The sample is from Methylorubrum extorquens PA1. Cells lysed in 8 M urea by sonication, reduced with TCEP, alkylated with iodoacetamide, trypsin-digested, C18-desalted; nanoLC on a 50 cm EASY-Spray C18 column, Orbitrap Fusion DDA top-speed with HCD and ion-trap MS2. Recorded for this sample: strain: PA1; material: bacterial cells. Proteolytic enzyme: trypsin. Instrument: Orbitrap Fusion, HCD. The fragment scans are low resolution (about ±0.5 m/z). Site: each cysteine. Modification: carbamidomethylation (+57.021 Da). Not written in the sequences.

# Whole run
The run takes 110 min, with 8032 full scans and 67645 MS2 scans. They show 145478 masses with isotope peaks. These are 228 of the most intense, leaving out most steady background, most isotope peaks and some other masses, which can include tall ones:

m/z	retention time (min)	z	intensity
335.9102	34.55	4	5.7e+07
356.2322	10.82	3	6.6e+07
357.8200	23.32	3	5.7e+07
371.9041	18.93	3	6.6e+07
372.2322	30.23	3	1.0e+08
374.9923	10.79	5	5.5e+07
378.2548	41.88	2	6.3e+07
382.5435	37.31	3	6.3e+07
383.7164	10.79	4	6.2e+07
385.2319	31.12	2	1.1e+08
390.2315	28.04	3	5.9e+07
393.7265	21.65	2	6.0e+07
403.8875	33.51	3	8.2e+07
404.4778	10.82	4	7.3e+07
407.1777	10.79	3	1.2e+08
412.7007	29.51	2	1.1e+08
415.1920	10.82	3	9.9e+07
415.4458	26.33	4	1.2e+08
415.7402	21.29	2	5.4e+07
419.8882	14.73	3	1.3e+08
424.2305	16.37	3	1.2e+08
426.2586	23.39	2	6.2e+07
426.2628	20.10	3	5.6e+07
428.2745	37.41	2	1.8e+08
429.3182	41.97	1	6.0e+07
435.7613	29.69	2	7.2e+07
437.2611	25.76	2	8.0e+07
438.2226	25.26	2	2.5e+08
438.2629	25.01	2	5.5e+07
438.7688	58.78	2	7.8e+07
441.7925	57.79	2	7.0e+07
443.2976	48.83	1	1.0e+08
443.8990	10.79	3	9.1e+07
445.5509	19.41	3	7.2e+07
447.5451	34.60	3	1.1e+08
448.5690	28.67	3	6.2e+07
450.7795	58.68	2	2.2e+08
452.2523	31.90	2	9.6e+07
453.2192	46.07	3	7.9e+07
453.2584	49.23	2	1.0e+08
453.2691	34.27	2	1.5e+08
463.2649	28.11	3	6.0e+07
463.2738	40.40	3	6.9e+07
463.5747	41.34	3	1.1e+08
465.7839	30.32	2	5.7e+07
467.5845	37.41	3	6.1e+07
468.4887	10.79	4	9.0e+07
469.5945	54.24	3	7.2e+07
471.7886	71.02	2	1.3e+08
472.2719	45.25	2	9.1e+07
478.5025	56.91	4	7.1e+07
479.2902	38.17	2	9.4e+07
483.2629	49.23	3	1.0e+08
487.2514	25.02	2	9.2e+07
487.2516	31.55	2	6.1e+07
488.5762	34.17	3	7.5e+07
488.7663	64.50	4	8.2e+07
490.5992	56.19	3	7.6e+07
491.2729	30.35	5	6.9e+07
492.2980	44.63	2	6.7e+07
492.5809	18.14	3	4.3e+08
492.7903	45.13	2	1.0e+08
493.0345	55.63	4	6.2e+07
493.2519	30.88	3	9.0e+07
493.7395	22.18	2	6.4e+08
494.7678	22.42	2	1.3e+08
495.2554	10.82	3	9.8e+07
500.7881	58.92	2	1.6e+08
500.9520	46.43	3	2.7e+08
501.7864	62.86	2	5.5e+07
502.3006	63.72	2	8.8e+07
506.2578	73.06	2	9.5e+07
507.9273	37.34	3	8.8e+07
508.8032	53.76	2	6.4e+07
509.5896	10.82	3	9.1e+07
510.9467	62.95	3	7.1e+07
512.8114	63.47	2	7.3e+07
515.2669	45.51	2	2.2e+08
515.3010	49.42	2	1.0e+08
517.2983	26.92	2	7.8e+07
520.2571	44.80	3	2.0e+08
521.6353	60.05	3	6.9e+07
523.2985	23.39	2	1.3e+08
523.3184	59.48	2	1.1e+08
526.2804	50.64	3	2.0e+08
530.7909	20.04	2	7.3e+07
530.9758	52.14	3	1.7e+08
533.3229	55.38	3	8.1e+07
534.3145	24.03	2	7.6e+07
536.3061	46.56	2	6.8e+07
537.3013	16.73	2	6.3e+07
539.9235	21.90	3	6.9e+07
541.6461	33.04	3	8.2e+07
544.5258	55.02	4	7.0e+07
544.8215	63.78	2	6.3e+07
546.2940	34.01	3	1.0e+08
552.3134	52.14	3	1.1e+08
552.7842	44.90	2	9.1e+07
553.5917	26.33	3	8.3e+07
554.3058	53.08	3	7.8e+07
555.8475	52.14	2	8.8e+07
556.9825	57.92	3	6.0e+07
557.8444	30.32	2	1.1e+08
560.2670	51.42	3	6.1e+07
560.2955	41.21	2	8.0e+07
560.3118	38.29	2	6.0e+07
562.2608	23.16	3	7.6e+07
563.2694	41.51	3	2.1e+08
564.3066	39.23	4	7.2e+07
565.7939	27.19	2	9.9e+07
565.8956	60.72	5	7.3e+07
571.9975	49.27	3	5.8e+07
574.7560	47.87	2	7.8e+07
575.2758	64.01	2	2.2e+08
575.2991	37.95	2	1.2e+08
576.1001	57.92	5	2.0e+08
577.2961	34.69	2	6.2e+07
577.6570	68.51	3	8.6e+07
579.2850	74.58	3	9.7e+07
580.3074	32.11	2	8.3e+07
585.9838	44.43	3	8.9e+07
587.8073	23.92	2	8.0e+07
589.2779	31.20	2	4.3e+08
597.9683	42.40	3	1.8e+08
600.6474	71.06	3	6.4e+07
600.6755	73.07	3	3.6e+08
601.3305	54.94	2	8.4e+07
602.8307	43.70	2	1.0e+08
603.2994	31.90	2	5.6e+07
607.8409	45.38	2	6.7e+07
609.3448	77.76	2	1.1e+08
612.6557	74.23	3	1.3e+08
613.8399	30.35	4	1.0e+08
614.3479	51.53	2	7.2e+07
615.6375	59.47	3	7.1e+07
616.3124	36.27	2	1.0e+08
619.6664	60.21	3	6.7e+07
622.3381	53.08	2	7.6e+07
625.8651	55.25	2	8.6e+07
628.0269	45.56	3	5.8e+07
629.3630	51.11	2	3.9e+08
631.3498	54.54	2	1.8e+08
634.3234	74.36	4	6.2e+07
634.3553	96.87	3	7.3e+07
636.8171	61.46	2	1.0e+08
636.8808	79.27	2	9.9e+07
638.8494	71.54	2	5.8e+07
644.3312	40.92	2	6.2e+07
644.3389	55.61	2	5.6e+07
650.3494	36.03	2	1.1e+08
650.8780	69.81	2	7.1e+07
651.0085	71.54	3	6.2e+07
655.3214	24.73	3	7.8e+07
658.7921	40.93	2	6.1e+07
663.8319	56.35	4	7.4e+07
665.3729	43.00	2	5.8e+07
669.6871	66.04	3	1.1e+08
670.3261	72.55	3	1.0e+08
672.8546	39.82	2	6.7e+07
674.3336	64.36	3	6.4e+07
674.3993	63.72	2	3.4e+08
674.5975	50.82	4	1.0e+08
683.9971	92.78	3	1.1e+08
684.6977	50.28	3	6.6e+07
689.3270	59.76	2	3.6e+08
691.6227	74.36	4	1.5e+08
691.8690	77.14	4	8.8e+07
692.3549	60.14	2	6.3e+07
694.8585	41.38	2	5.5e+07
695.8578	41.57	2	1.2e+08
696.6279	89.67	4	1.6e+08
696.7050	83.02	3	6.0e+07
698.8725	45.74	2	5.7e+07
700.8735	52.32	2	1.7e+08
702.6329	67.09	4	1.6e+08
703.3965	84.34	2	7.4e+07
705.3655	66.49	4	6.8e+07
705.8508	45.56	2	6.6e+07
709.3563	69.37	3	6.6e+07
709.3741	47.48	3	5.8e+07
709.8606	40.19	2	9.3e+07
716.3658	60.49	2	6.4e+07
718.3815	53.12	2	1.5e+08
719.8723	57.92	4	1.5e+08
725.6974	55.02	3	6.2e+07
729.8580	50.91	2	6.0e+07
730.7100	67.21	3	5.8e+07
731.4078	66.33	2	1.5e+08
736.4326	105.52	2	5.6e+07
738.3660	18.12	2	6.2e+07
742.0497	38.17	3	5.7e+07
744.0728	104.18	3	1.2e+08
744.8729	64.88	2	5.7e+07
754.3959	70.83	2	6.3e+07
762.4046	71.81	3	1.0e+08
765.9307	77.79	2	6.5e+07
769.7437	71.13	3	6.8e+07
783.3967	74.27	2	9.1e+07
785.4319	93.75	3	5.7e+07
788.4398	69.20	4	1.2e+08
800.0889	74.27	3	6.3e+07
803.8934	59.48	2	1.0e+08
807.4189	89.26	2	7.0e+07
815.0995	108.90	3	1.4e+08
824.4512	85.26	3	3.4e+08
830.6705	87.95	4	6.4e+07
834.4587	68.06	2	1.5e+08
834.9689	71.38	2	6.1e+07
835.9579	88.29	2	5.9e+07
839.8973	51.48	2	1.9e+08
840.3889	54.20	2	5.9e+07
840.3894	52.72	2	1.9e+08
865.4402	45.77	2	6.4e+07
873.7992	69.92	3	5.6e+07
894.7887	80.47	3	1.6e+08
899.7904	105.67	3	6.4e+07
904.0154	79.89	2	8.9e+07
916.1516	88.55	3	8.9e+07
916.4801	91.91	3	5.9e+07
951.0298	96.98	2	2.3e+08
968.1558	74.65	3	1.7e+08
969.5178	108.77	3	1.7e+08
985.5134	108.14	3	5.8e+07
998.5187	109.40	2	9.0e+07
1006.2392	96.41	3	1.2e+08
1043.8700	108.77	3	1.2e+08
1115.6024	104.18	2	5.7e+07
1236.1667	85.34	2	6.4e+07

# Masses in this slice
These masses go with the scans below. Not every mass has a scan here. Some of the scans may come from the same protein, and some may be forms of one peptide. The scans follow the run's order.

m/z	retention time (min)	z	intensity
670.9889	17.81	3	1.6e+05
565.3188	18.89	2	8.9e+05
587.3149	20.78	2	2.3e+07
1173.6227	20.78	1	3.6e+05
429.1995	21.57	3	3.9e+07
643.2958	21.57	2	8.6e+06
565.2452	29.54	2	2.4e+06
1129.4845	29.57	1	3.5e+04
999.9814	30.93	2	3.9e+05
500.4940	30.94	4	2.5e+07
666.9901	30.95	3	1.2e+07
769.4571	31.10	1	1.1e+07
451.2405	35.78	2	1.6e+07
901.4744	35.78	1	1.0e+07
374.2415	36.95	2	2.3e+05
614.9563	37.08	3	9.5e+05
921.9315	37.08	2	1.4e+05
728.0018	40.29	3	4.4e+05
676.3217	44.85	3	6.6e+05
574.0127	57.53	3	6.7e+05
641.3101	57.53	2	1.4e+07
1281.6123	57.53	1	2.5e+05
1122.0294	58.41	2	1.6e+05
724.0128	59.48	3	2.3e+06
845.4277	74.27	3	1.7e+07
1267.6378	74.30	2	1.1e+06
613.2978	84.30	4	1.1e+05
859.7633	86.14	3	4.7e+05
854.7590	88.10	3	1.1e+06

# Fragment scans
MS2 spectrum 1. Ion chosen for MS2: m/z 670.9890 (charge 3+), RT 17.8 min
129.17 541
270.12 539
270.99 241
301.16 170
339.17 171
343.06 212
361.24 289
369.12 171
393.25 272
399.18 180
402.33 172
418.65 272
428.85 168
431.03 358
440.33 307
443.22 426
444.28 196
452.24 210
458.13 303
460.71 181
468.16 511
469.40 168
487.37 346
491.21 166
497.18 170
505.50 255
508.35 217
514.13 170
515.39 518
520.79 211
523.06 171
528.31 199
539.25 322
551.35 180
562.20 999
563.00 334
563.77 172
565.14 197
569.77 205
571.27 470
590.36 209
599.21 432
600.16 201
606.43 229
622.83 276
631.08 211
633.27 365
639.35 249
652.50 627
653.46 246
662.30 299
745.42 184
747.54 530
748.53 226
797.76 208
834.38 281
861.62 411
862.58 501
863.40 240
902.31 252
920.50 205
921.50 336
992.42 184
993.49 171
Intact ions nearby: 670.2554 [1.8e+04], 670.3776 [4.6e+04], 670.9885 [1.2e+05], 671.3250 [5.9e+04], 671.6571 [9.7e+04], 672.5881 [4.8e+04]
Explained peaks: y3 = 361.24, y6 = 562.20, y7 = 633.27, y8 = 747.54, y9 = 834.38, y10 = 921.50, y11 = 992.42, y11++ = 497.18, b4 = 402.33, b9 = 920.50, b17++ = 797.76, b5-H2O = 515.39, y6 iso1 = 563.00
Peptide: VKSSMTNATVASSNAGSGGER (99%)

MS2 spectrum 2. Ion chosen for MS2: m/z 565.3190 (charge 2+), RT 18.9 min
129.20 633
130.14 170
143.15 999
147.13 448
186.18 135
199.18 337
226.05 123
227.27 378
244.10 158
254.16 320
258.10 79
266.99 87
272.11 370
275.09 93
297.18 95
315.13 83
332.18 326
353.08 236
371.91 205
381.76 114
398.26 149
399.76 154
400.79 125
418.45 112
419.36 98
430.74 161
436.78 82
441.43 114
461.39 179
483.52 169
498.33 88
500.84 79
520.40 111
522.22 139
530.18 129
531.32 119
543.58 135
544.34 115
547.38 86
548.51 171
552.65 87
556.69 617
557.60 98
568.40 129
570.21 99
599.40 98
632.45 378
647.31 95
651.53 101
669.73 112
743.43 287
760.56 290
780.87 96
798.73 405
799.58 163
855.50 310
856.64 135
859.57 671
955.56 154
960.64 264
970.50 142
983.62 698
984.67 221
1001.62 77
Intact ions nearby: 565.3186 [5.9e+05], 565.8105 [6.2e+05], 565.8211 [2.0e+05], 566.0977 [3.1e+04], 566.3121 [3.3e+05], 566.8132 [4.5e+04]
Explained peaks: y1 = 147.13, y2 = 275.09, y3 = 332.18, y4 = 461.39, y9 = 1001.62, y10++ = 530.18, b2 = 129.20, b4 = 398.26, b6 = 568.40, b8 = 798.73, b9 = 855.50, b10 = 983.62, y2-NH3 = 258.10, b7-H2O = 651.53, parent-H2O++ = 556.69, b8 iso1 = 799.58, b9 iso1 = 856.64, b10 iso1 = 984.67
Peptide: AGLRGLTEGQK (99%)

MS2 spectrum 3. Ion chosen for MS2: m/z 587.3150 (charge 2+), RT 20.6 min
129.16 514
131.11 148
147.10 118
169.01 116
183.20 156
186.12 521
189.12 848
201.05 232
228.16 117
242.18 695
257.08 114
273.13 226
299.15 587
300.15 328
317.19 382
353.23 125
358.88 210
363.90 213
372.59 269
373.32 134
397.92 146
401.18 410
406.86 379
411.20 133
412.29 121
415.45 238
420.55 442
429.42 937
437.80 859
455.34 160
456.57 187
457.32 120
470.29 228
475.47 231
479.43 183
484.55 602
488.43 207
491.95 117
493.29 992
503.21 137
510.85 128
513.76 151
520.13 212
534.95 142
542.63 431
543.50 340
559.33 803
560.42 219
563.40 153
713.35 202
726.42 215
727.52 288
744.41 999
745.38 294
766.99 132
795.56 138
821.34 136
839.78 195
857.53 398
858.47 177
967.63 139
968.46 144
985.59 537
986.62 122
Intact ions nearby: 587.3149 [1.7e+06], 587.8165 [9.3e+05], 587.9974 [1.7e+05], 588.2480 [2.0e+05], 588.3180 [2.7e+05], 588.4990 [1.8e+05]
Explained peaks: y2 = 189.12, y3 = 317.19, b3 = 273.13, b4 = 401.18, b5 = 488.43, b6 = 559.33, b8 = 744.41, b9 = 857.53, b9++ = 429.42, b10 = 985.59, b10++ = 493.29, y3-H2O = 299.15, b5-H2O = 470.29, b8-H2O = 726.42, b10-H2O = 967.63, b10-NH3 = 968.46, b6 iso1 = 560.42, b8 iso1 = 745.38, b9 iso1 = 858.47, b10 iso1 = 986.62
Peptide: SGKQSAGQLQVA (99%)

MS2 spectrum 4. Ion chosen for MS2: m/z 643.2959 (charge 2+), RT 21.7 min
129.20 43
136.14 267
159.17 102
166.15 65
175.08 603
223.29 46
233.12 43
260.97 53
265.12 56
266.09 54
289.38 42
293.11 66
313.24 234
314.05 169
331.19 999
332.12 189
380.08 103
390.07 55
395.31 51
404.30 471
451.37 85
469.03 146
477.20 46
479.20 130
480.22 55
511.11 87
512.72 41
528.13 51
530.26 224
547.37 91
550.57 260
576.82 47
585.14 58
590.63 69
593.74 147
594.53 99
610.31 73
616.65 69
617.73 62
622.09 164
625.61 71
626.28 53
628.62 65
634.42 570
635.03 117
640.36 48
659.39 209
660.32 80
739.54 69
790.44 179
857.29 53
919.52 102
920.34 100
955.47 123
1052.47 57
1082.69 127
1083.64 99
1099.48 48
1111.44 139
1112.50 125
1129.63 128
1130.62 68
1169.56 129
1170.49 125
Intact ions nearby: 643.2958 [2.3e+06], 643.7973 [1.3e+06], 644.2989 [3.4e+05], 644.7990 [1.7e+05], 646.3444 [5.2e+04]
Explained peaks: y1 = 175.08, y2 = 331.19, y6++ = 404.30, y7++ = 469.03, y8 = 1099.48, y9++ = 593.74, b4 = 479.20, b5 = 610.31, b8 = 955.47, b9 = 1111.44, y2-H2O = 313.24, y4-NH3 = 530.26, y9-NH3 = 1169.56, a2 = 159.17, y4 or b9-H2O++ = 547.37, parent-H2O++ = 634.42, Imm-Y = 136.14, b4 iso1 = 480.22
Peptide: VSYEMETDRR (99%)

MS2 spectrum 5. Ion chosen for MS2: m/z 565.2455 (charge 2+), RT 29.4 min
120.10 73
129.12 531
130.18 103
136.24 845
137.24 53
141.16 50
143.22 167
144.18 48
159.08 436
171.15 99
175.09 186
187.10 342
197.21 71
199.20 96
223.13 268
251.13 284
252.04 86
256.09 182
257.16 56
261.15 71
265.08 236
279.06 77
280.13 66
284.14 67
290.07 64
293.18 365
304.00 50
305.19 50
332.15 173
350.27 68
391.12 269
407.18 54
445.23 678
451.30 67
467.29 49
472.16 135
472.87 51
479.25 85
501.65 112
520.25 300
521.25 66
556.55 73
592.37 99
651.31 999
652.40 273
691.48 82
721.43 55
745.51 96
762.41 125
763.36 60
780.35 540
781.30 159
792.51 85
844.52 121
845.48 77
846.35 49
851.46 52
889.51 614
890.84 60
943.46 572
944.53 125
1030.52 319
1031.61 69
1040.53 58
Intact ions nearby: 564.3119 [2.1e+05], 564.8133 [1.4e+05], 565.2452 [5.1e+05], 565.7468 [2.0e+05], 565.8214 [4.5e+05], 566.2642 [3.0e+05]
Relative to scan 4, this peptide measures about 156.10 Da lighter. The peaks in common include scan 4's b4 and y1. Moved by the same mass: that scan's y8 to 943.46 (y7 here).
Explained peaks: y1 = 175.09, y2 = 290.07, y3 = 391.12, y4 = 520.25, y5 = 651.31, y6 = 780.35, y7 = 943.46, y7++ = 472.16, y8 = 1030.52, b2 = 187.10, b3 = 350.27, b4 = 479.25, y6-H2O = 762.41, b3-H2O = 332.15, b6-H2O = 721.43, a2 = 159.08, a4 = 451.30, Imm-Y = 136.24, y4 iso1 = 521.25, y5 iso1 = 652.40, y6 iso1 = 781.30, y7 iso1 = 944.53, y8 iso1 = 1031.61
Peptide: VSYEMETDR (99%)

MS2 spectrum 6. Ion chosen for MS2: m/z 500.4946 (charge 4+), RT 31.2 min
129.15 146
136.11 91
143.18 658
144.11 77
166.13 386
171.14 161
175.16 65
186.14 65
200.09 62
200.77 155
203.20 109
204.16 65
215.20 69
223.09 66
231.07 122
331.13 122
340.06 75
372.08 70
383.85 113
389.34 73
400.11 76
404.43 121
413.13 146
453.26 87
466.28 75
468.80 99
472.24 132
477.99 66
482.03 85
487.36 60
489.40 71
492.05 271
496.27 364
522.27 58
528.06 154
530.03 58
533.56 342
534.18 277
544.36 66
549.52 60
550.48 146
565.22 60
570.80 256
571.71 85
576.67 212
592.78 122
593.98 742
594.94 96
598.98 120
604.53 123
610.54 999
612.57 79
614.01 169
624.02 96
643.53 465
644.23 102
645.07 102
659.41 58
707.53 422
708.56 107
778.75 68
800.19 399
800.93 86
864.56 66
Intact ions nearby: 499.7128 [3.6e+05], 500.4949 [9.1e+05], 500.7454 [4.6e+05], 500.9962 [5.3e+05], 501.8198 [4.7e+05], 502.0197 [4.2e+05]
Compared with scan 4, the neutral mass is about 713.37 Da heavier. Recurring here: scan 4's y1, y2, y6++, y7++ and y9++.
Explained peaks: y1 = 175.16, y2 = 331.13, y2++ = 166.13, y6++ = 404.43, y7++ = 468.80, y8++ = 550.48, y9++ = 593.98, y10++ = 643.53, y11++ = 707.53, y11+++ = 472.24, y13++ = 800.19, y13+++ = 533.56, y14++ = 864.56, y15+++ = 610.54, b2 = 171.14, a2 = 143.18, parent-H2O++++ = 496.27, Imm-Y = 136.11
Peptide: GLTEGQKVSYEMETDRR (99%)

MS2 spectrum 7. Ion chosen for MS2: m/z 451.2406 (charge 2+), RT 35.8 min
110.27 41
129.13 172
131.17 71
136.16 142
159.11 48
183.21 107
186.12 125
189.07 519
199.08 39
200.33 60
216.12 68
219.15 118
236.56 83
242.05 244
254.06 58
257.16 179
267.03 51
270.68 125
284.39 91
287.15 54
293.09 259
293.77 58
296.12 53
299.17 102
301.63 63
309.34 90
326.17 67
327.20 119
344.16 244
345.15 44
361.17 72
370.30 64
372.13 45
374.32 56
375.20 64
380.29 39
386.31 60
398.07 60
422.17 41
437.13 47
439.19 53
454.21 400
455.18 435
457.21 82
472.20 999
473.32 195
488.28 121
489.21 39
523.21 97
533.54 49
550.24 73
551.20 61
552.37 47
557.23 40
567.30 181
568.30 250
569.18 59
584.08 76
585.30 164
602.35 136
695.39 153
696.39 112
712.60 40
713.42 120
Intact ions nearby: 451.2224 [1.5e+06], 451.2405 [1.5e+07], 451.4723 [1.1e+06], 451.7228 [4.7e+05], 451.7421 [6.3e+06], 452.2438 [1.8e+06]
Against scan 3, the neutral mass is about 272.15 Da lighter. Recurring here: that scan's y2. Shifted by that mass: that scan's b5 to 216.12 (b2 here), b6 to 287.15 (b3 here), b8 to 472.20 (b5 here), b9 to 585.30 (b6 here), b10 to 713.42 (b7 here).
Explained peaks: y2 = 189.07, b2 = 216.12, b3 = 287.15, b4 = 344.16, b5 = 472.20, b6 = 585.30, b7 = 713.42, y3-H2O = 299.17, b2-NH3 = 199.08, b4-H2O = 326.17, b4-NH3 = 327.20, b5-H2O = 454.21, b5-NH3 = 455.18, b6-H2O = 567.30, b6-NH3 = 568.30, b7-H2O = 695.39, b5 iso1 = 473.32, b6-NH3 iso1 = 569.18
Peptide: QSAGQLQVA (99%)

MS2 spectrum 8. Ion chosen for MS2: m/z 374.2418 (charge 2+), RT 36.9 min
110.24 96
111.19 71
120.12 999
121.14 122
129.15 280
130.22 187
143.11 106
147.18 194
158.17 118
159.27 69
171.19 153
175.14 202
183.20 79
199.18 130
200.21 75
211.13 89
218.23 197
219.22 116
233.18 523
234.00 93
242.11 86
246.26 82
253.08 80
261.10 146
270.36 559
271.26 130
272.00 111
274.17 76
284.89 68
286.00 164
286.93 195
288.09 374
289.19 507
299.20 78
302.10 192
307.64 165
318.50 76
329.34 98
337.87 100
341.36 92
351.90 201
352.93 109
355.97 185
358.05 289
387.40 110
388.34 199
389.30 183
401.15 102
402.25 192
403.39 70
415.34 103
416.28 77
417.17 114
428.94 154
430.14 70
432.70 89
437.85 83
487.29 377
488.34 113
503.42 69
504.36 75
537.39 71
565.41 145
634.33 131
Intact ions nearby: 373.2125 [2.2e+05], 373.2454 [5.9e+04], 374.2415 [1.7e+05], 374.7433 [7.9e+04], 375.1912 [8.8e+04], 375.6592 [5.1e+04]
Explained peaks: y1 = 147.18, y2 = 218.23, y3 = 289.19, y4 = 388.34, y5 = 487.29, y6 = 634.33, b2 = 261.10, y1-H2O = 129.15, a2 = 233.18, Imm-F = 120.12, y5 iso1 = 488.34
Peptide: IFVVAAK (98%)

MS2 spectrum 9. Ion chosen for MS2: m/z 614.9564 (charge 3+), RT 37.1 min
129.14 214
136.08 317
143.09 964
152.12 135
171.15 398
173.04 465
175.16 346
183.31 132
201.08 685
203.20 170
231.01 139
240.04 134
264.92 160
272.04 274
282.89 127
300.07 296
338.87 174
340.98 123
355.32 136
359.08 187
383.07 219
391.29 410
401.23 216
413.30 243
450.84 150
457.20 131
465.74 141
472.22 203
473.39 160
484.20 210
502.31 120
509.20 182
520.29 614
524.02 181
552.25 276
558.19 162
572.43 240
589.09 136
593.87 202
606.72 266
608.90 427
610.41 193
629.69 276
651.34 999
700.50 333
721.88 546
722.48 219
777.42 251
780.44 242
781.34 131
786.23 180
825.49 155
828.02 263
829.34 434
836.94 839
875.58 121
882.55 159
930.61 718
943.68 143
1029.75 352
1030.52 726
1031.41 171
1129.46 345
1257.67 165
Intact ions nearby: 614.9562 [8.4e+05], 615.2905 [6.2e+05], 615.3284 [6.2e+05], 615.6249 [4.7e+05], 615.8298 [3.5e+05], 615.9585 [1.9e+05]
Relative to scan 6, this peptide measures about 156.10 Da lighter. Shared peaks include that scan's b2 and y1. Moved by the same mass, divided by the ion's charge: scan 6's y8++ to 472.22 (y7++ here), y11++ to 629.69 (y10++ here), y13++ to 721.88 (y12++ here).
Explained peaks: y1 = 175.16, y3 = 391.29, y4 = 520.29, y5 = 651.34, y6 = 780.44, y7++ = 472.22, y8 = 1030.52, y9 = 1129.46, y10 = 1257.67, y10++ = 629.69, y12++ = 721.88, y14++ = 836.94, b2 = 171.15, b4 = 401.23, b9++ = 450.84, y4-H2O = 502.31, y14-H2O++ = 828.02, b9-H2O = 882.55, a2 = 143.09, b14++ or y13-H2O++ = 777.42, Imm-Y = 136.08, y6 iso1 = 781.34, y8 iso1 = 1031.41
Peptide: GLTEGQKVSYEMETDR (99%)

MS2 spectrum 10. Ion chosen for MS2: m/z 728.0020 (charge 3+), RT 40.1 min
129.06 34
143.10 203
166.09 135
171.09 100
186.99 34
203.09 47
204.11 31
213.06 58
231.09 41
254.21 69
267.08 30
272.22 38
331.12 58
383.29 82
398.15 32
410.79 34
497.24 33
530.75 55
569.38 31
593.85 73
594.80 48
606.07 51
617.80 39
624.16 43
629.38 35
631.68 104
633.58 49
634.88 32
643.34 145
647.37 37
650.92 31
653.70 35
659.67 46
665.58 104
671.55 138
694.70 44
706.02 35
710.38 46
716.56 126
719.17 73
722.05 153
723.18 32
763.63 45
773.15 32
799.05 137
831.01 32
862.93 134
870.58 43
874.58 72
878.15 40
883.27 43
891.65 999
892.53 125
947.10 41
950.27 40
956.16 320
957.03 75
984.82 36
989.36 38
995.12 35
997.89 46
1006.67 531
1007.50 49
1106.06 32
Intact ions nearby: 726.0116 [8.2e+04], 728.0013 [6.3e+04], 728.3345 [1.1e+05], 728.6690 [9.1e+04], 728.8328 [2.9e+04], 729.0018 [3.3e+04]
Explained peaks: -
Peptide: no peptide assigned

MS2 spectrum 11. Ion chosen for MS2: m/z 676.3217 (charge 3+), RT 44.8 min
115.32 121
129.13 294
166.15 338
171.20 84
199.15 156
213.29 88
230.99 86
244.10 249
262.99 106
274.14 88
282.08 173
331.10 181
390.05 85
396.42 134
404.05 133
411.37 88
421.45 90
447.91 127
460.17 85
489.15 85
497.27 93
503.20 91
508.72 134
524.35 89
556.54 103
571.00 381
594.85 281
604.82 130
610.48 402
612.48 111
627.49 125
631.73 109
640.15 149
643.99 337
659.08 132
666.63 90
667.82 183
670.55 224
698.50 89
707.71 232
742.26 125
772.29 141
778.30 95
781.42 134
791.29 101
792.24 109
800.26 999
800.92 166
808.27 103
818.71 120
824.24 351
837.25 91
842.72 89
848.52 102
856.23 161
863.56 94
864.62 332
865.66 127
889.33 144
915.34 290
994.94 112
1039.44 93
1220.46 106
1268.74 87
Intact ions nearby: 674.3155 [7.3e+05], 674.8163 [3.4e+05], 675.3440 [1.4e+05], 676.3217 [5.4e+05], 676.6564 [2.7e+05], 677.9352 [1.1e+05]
Relative to scan 6, this peptide measures about 27.99 Da heavier. Shared peaks include that scan's y2, y2++, y11++, y13++, y14++ and y15+++. Moved by the same mass: scan 6's b2 to 199.15.
Explained peaks: y2 = 331.10, y2++ = 166.15, y4++ = 274.14, y9+++ = 396.42, y11++ = 707.71, y13++ = 800.26, y14++ = 864.62, y15++ = 915.34, y15+++ = 610.48, b2 = 199.15, b7 = 742.26, b8++ = 421.45, b11 = 1220.46, b3-H2O = 282.08, a2 = 171.20, parent-H2O+++ = 670.55
Peptide: (+27.99)-GLTEGQKVSYEMETDRR (85%)

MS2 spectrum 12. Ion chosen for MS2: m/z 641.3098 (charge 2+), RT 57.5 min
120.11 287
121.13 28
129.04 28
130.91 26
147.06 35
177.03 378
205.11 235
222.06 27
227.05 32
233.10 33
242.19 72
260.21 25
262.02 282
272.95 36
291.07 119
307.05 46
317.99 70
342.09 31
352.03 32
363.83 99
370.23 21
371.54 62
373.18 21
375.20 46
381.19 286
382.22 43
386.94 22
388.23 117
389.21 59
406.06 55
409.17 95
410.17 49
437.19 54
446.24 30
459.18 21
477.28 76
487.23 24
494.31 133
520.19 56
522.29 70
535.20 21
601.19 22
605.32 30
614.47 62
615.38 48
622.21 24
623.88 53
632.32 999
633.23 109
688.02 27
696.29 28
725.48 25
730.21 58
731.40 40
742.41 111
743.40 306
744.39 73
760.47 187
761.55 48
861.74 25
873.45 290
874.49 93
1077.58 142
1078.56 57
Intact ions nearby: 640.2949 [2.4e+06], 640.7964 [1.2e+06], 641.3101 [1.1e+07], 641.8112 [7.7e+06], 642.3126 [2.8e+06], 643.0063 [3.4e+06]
Explained peaks: y1 = 147.06, y3 = 291.07, y4 = 406.06, y5 = 535.20, y7 = 760.47, y8 = 873.45, y8++ = 437.19, y10 = 1077.58, b2 = 205.11, b3 = 262.02, b4 = 409.17, b5 = 522.29, y1-H2O = 129.04, y4-H2O = 388.23, y7-H2O = 742.41, y7-NH3 = 743.40, a2 = 177.03, a4 = 381.19, a5 = 494.31, Imm-F = 120.11, y7-NH3 iso1 = 744.39, y7 iso1 = 761.55, y8 iso1 = 874.49, y10 iso1 = 1078.56
Peptide: GFGFIQPEDGSK (99%)

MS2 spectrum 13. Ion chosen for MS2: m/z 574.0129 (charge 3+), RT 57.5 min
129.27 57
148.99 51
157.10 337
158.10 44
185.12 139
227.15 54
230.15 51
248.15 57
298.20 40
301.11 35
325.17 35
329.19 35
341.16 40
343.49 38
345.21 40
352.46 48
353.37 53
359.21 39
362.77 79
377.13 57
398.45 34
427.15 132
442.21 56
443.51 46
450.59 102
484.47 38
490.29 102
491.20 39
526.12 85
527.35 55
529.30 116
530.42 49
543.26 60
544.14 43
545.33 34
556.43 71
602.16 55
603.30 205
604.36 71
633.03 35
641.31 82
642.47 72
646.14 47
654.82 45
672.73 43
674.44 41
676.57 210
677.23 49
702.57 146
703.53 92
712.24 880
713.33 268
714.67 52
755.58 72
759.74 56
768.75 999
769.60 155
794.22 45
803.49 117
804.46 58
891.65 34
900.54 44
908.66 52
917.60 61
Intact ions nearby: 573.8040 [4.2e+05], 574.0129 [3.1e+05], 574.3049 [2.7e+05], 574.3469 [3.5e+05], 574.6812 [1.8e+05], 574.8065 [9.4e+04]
Explained peaks: y3 = 329.19, y4 = 442.21, y5 = 529.30, y12++ = 641.31, y13++ = 676.57, y14++ = 712.24, y15++ = 768.75, b2 = 185.12, b3 = 298.20, b9 = 908.66, a2 or y1-H2O = 157.10, y5 iso1 = 530.42
Peptide: ALIAARPNTVALSLGPR (99%)

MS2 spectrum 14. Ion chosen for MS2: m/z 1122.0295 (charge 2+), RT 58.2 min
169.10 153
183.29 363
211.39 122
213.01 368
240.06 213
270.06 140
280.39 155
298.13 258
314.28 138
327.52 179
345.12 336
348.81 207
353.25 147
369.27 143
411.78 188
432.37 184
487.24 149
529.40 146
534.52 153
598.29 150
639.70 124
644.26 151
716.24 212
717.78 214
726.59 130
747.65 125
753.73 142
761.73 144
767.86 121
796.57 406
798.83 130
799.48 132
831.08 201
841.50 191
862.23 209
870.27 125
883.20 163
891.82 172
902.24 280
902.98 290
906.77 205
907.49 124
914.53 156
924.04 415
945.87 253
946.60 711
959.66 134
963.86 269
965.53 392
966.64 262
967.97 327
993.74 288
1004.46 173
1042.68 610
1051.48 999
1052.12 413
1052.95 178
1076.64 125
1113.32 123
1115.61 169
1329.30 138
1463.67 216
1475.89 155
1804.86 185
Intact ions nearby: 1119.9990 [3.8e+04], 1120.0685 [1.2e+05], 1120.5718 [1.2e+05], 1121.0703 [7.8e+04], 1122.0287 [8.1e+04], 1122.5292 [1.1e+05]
Explained peaks: y3 = 345.12, y4 = 432.37, y9 = 965.53, y17++ = 945.87, y19++ = 1051.48, b3 = 240.06, b4 = 353.25, parent-H2O++ = 1113.32, y9 iso1 = 966.64
Peptide: AAPLSPEDQQIQSMEDASPTK (90%)

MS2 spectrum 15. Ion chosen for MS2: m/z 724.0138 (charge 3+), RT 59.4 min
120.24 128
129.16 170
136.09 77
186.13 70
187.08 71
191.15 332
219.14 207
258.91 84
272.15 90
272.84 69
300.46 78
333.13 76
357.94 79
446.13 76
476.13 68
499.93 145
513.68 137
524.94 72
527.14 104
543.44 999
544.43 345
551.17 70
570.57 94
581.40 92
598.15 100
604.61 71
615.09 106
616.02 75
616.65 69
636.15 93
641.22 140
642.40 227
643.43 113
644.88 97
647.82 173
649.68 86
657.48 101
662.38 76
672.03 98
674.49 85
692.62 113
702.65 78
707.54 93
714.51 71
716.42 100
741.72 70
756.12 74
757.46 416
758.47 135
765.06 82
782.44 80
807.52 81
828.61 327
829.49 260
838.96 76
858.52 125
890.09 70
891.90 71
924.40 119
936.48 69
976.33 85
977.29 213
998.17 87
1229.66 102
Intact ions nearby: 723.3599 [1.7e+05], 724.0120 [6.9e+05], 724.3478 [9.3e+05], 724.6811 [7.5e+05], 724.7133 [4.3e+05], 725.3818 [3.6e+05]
Explained peaks: y3 = 333.13, y5 = 543.44, y5++ = 272.15, y6 = 642.40, y7 = 757.46, y8 = 828.61, y18++ = 976.33, b2 = 219.14, b10++ = 551.17, b11 = 1229.66, b12++ = 672.03, b13++ = 707.54, b14++ = 765.06, b14-H2O++ = 756.12, a2 = 191.15, Imm-F = 120.24, Imm-Y = 136.09, y5 iso1 = 544.43, y6 iso1 = 643.43, y7 iso1 = 758.47
Peptide: AFGNSGCKYDELADVPLSAR (99%)

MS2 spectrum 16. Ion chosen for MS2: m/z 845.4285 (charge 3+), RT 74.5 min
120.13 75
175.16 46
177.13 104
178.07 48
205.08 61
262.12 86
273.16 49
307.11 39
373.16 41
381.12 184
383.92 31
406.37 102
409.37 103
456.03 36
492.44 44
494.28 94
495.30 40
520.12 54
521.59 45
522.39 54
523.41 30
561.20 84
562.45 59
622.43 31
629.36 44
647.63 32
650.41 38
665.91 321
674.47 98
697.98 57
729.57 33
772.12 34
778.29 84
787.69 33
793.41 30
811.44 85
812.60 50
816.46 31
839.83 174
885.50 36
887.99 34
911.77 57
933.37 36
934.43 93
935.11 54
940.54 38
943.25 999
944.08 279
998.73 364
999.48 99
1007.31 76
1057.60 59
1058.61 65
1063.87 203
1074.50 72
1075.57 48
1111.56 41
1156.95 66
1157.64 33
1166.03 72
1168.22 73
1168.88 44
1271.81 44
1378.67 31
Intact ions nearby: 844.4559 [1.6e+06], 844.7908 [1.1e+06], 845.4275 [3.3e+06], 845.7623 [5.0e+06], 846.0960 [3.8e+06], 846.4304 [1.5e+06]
Compared with scan 12, this peptide measures about 1252.66 Da heavier. Recurring here: that scan's b2, b3, b4 and b5. Shifted by that mass, divided by the ion's charge: scan 12's y8++ to 1063.87 (y19++ here).
Explained peaks: y1 = 175.16, y5 = 561.20, y6 = 674.47, y7 = 811.44, y7++ = 406.37, y9 = 1057.60, y11 = 1271.81, y17++ = 943.25, y18++ = 1007.31, y19++ = 1063.87, b2 = 205.08, b3 = 262.12, b4 = 409.37, b5 = 522.39, b6 = 650.41, b13 = 1378.67, y7-H2O = 793.41, y18-H2O+++ = 665.91, a2 = 177.13, a4 = 381.12, a5 = 494.28, y17-H2O++ or y17-NH3++ = 934.43, parent-H2O+++ = 839.83, Imm-F = 120.13, y7 iso1 = 812.60
Peptide: GFGFIQPEDGSKDVFVHISAVER (99%)

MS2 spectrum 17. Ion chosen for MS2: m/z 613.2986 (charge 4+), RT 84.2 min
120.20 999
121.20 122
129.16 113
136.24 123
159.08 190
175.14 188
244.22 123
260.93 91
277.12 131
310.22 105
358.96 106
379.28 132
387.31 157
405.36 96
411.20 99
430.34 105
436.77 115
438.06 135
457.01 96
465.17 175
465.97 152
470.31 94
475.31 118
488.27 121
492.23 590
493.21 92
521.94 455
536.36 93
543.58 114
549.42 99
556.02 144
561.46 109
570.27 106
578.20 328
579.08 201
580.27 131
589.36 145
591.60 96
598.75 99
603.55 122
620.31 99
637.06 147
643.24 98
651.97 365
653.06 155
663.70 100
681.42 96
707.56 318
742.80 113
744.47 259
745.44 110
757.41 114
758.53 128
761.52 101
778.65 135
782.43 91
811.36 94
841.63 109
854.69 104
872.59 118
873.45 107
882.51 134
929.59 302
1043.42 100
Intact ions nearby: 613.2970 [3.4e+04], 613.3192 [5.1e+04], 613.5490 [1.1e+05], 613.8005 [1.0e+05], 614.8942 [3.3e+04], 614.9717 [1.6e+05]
Explained peaks: y1 = 175.14, y4 = 492.23, y5 = 620.31, y6 = 757.41, y7 = 872.59, y8 = 929.59, y9++ = 521.94, y10++ = 578.20, y11++ = 651.97, b3 = 310.22, b4 = 411.20, b6 = 744.47, b12++ = 761.52, y4-NH3 = 475.31, Imm-F = 120.20, Imm-Y = 136.24, Imm-W = 159.08, y4 iso1 = 493.21, b6 iso1 = 745.44
Peptide: AHTTWFFEQFLLGDHQPGYR (99%)

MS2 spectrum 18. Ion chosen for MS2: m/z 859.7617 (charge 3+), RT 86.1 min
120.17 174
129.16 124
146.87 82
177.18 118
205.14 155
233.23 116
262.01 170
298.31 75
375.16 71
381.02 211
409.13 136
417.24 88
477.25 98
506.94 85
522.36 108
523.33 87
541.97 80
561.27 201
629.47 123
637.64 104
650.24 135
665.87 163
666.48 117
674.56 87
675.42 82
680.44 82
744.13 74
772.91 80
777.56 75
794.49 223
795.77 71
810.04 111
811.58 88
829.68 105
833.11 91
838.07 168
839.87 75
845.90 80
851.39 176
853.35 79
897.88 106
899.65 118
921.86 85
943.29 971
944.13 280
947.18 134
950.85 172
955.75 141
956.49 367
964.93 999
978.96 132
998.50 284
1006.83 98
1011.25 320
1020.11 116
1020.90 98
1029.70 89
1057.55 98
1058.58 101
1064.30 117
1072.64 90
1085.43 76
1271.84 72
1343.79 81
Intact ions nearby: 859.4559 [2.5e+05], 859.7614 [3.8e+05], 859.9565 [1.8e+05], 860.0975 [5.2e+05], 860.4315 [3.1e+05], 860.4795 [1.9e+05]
Explained peaks: -
Peptide: no reliable match

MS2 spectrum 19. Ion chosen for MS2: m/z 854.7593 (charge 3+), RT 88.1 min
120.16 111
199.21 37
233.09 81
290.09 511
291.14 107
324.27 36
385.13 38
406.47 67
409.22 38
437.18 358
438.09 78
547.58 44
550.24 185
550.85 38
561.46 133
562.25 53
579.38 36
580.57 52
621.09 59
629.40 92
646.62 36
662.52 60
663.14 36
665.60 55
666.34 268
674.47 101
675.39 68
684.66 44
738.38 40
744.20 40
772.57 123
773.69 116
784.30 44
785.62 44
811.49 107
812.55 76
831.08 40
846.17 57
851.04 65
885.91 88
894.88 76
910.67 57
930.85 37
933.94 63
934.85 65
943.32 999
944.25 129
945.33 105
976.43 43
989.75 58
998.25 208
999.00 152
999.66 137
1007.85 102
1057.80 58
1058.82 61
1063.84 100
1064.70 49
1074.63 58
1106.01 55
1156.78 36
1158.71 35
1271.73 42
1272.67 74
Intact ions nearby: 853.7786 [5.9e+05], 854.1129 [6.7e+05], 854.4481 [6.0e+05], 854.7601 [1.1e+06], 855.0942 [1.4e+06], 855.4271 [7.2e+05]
Relative to scan 16, the neutral mass is about 27.99 Da heavier. Recurring here: scan 16's y5, y6, y7, y11, y17++ and y19++. Shifted by that mass: scan 16's b2 to 233.09, b3 to 290.09, b4 to 437.18, b5 to 550.24.
Explained peaks: y5 = 561.46, y6 = 674.47, y7 = 811.49, y11 = 1271.73, y14++ = 772.57, y17++ = 943.32, y17+++ = 629.40, y19++ = 1063.84, b2 = 233.09, b3 = 290.09, b4 = 437.18, b5 = 550.24, y3-H2O = 385.13, y17-H2O++ = 933.94, y18-H2O++ = 998.25, a4 = 409.22, y16-NH3++ or y16-H2O++ = 885.91, Imm-F = 120.16, b4 iso1 = 438.09
Peptide: (+27.99)-GFGFIQPEDGSKDVFVHISAVER (90%)

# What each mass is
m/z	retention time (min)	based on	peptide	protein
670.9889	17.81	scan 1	VKSSMTNATVASSNAGSGGER	Metal ABC transporter permease (A0A1S1P1U2)
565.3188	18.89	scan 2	AGLRGLTEGQK	cspE
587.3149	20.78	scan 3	SGKQSAGQLQVA	cspE
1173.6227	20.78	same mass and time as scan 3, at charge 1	SGKQSAGQLQVA	cspE
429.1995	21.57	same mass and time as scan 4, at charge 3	VSYEMETDRR	cspE
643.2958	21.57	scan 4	VSYEMETDRR	cspE
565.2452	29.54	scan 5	VSYEMETDR	cspE
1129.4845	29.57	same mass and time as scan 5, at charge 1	VSYEMETDR	cspE
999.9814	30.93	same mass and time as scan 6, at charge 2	GLTEGQKVSYEMETDRR	cspE
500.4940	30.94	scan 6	GLTEGQKVSYEMETDRR	cspE
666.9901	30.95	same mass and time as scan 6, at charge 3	GLTEGQKVSYEMETDRR	cspE
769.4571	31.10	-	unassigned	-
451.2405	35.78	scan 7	QSAGQLQVA	cspE
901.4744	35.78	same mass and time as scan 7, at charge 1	QSAGQLQVA	cspE
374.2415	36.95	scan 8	IFVVAAK	Metal ABC transporter permease (A0A1S1P1U2)
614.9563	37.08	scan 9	GLTEGQKVSYEMETDR	cspE
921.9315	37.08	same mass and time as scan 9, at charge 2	GLTEGQKVSYEMETDR	cspE
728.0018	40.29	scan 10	unassigned	-
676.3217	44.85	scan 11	(+27.99)-GLTEGQKVSYEMETDRR	cspE
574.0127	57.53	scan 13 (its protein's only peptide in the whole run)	ALIAARPNTVALSLGPR	Ribosomal RNA small subunit methyltransferase E (A0AAX3WJ21) (rests on one peptide)
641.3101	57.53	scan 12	GFGFIQPEDGSK	cspE
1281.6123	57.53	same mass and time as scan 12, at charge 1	GFGFIQPEDGSK	cspE
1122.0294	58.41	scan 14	AAPLSPEDQQIQSMEDASPTK	egtB
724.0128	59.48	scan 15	AFGNSGCKYDELADVPLSAR	YARHG domain-containing protein (A0AAX3WAU8)
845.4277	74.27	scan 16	GFGFIQPEDGSKDVFVHISAVER	cspE
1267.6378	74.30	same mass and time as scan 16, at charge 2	GFGFIQPEDGSKDVFVHISAVER	cspE
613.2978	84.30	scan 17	AHTTWFFEQFLLGDHQPGYR	egtB
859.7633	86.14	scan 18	unassigned	-
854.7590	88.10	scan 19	(+27.99)-GFGFIQPEDGSKDVFVHISAVER	cspE

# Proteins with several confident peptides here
- Scans 1 and 8: 2 peptides of Metal ABC transporter permease (BK022_21335, A0A1S1P1U2, Methylorubrum extorquens). These scans cover residues 146-166 and 205-211 of its 232 residues.
- Scans 2, 3, 4, 5, 6, 7, 9, 11, 12, 16 and 19: 9 peptides of Cold-shock protein (cspE, A0A1S1P5F5, Methylorubrum extorquens). These scans cover residues 14-69 of its 69 residues.
- Scans 14 and 17: 2 peptides of Ergothioneine biosynthesis protein EgtB (egtB, A0AAX3WA06, Methylorubrum extorquens). These scans cover residues 47-67 and 71-90 of its 420 residues.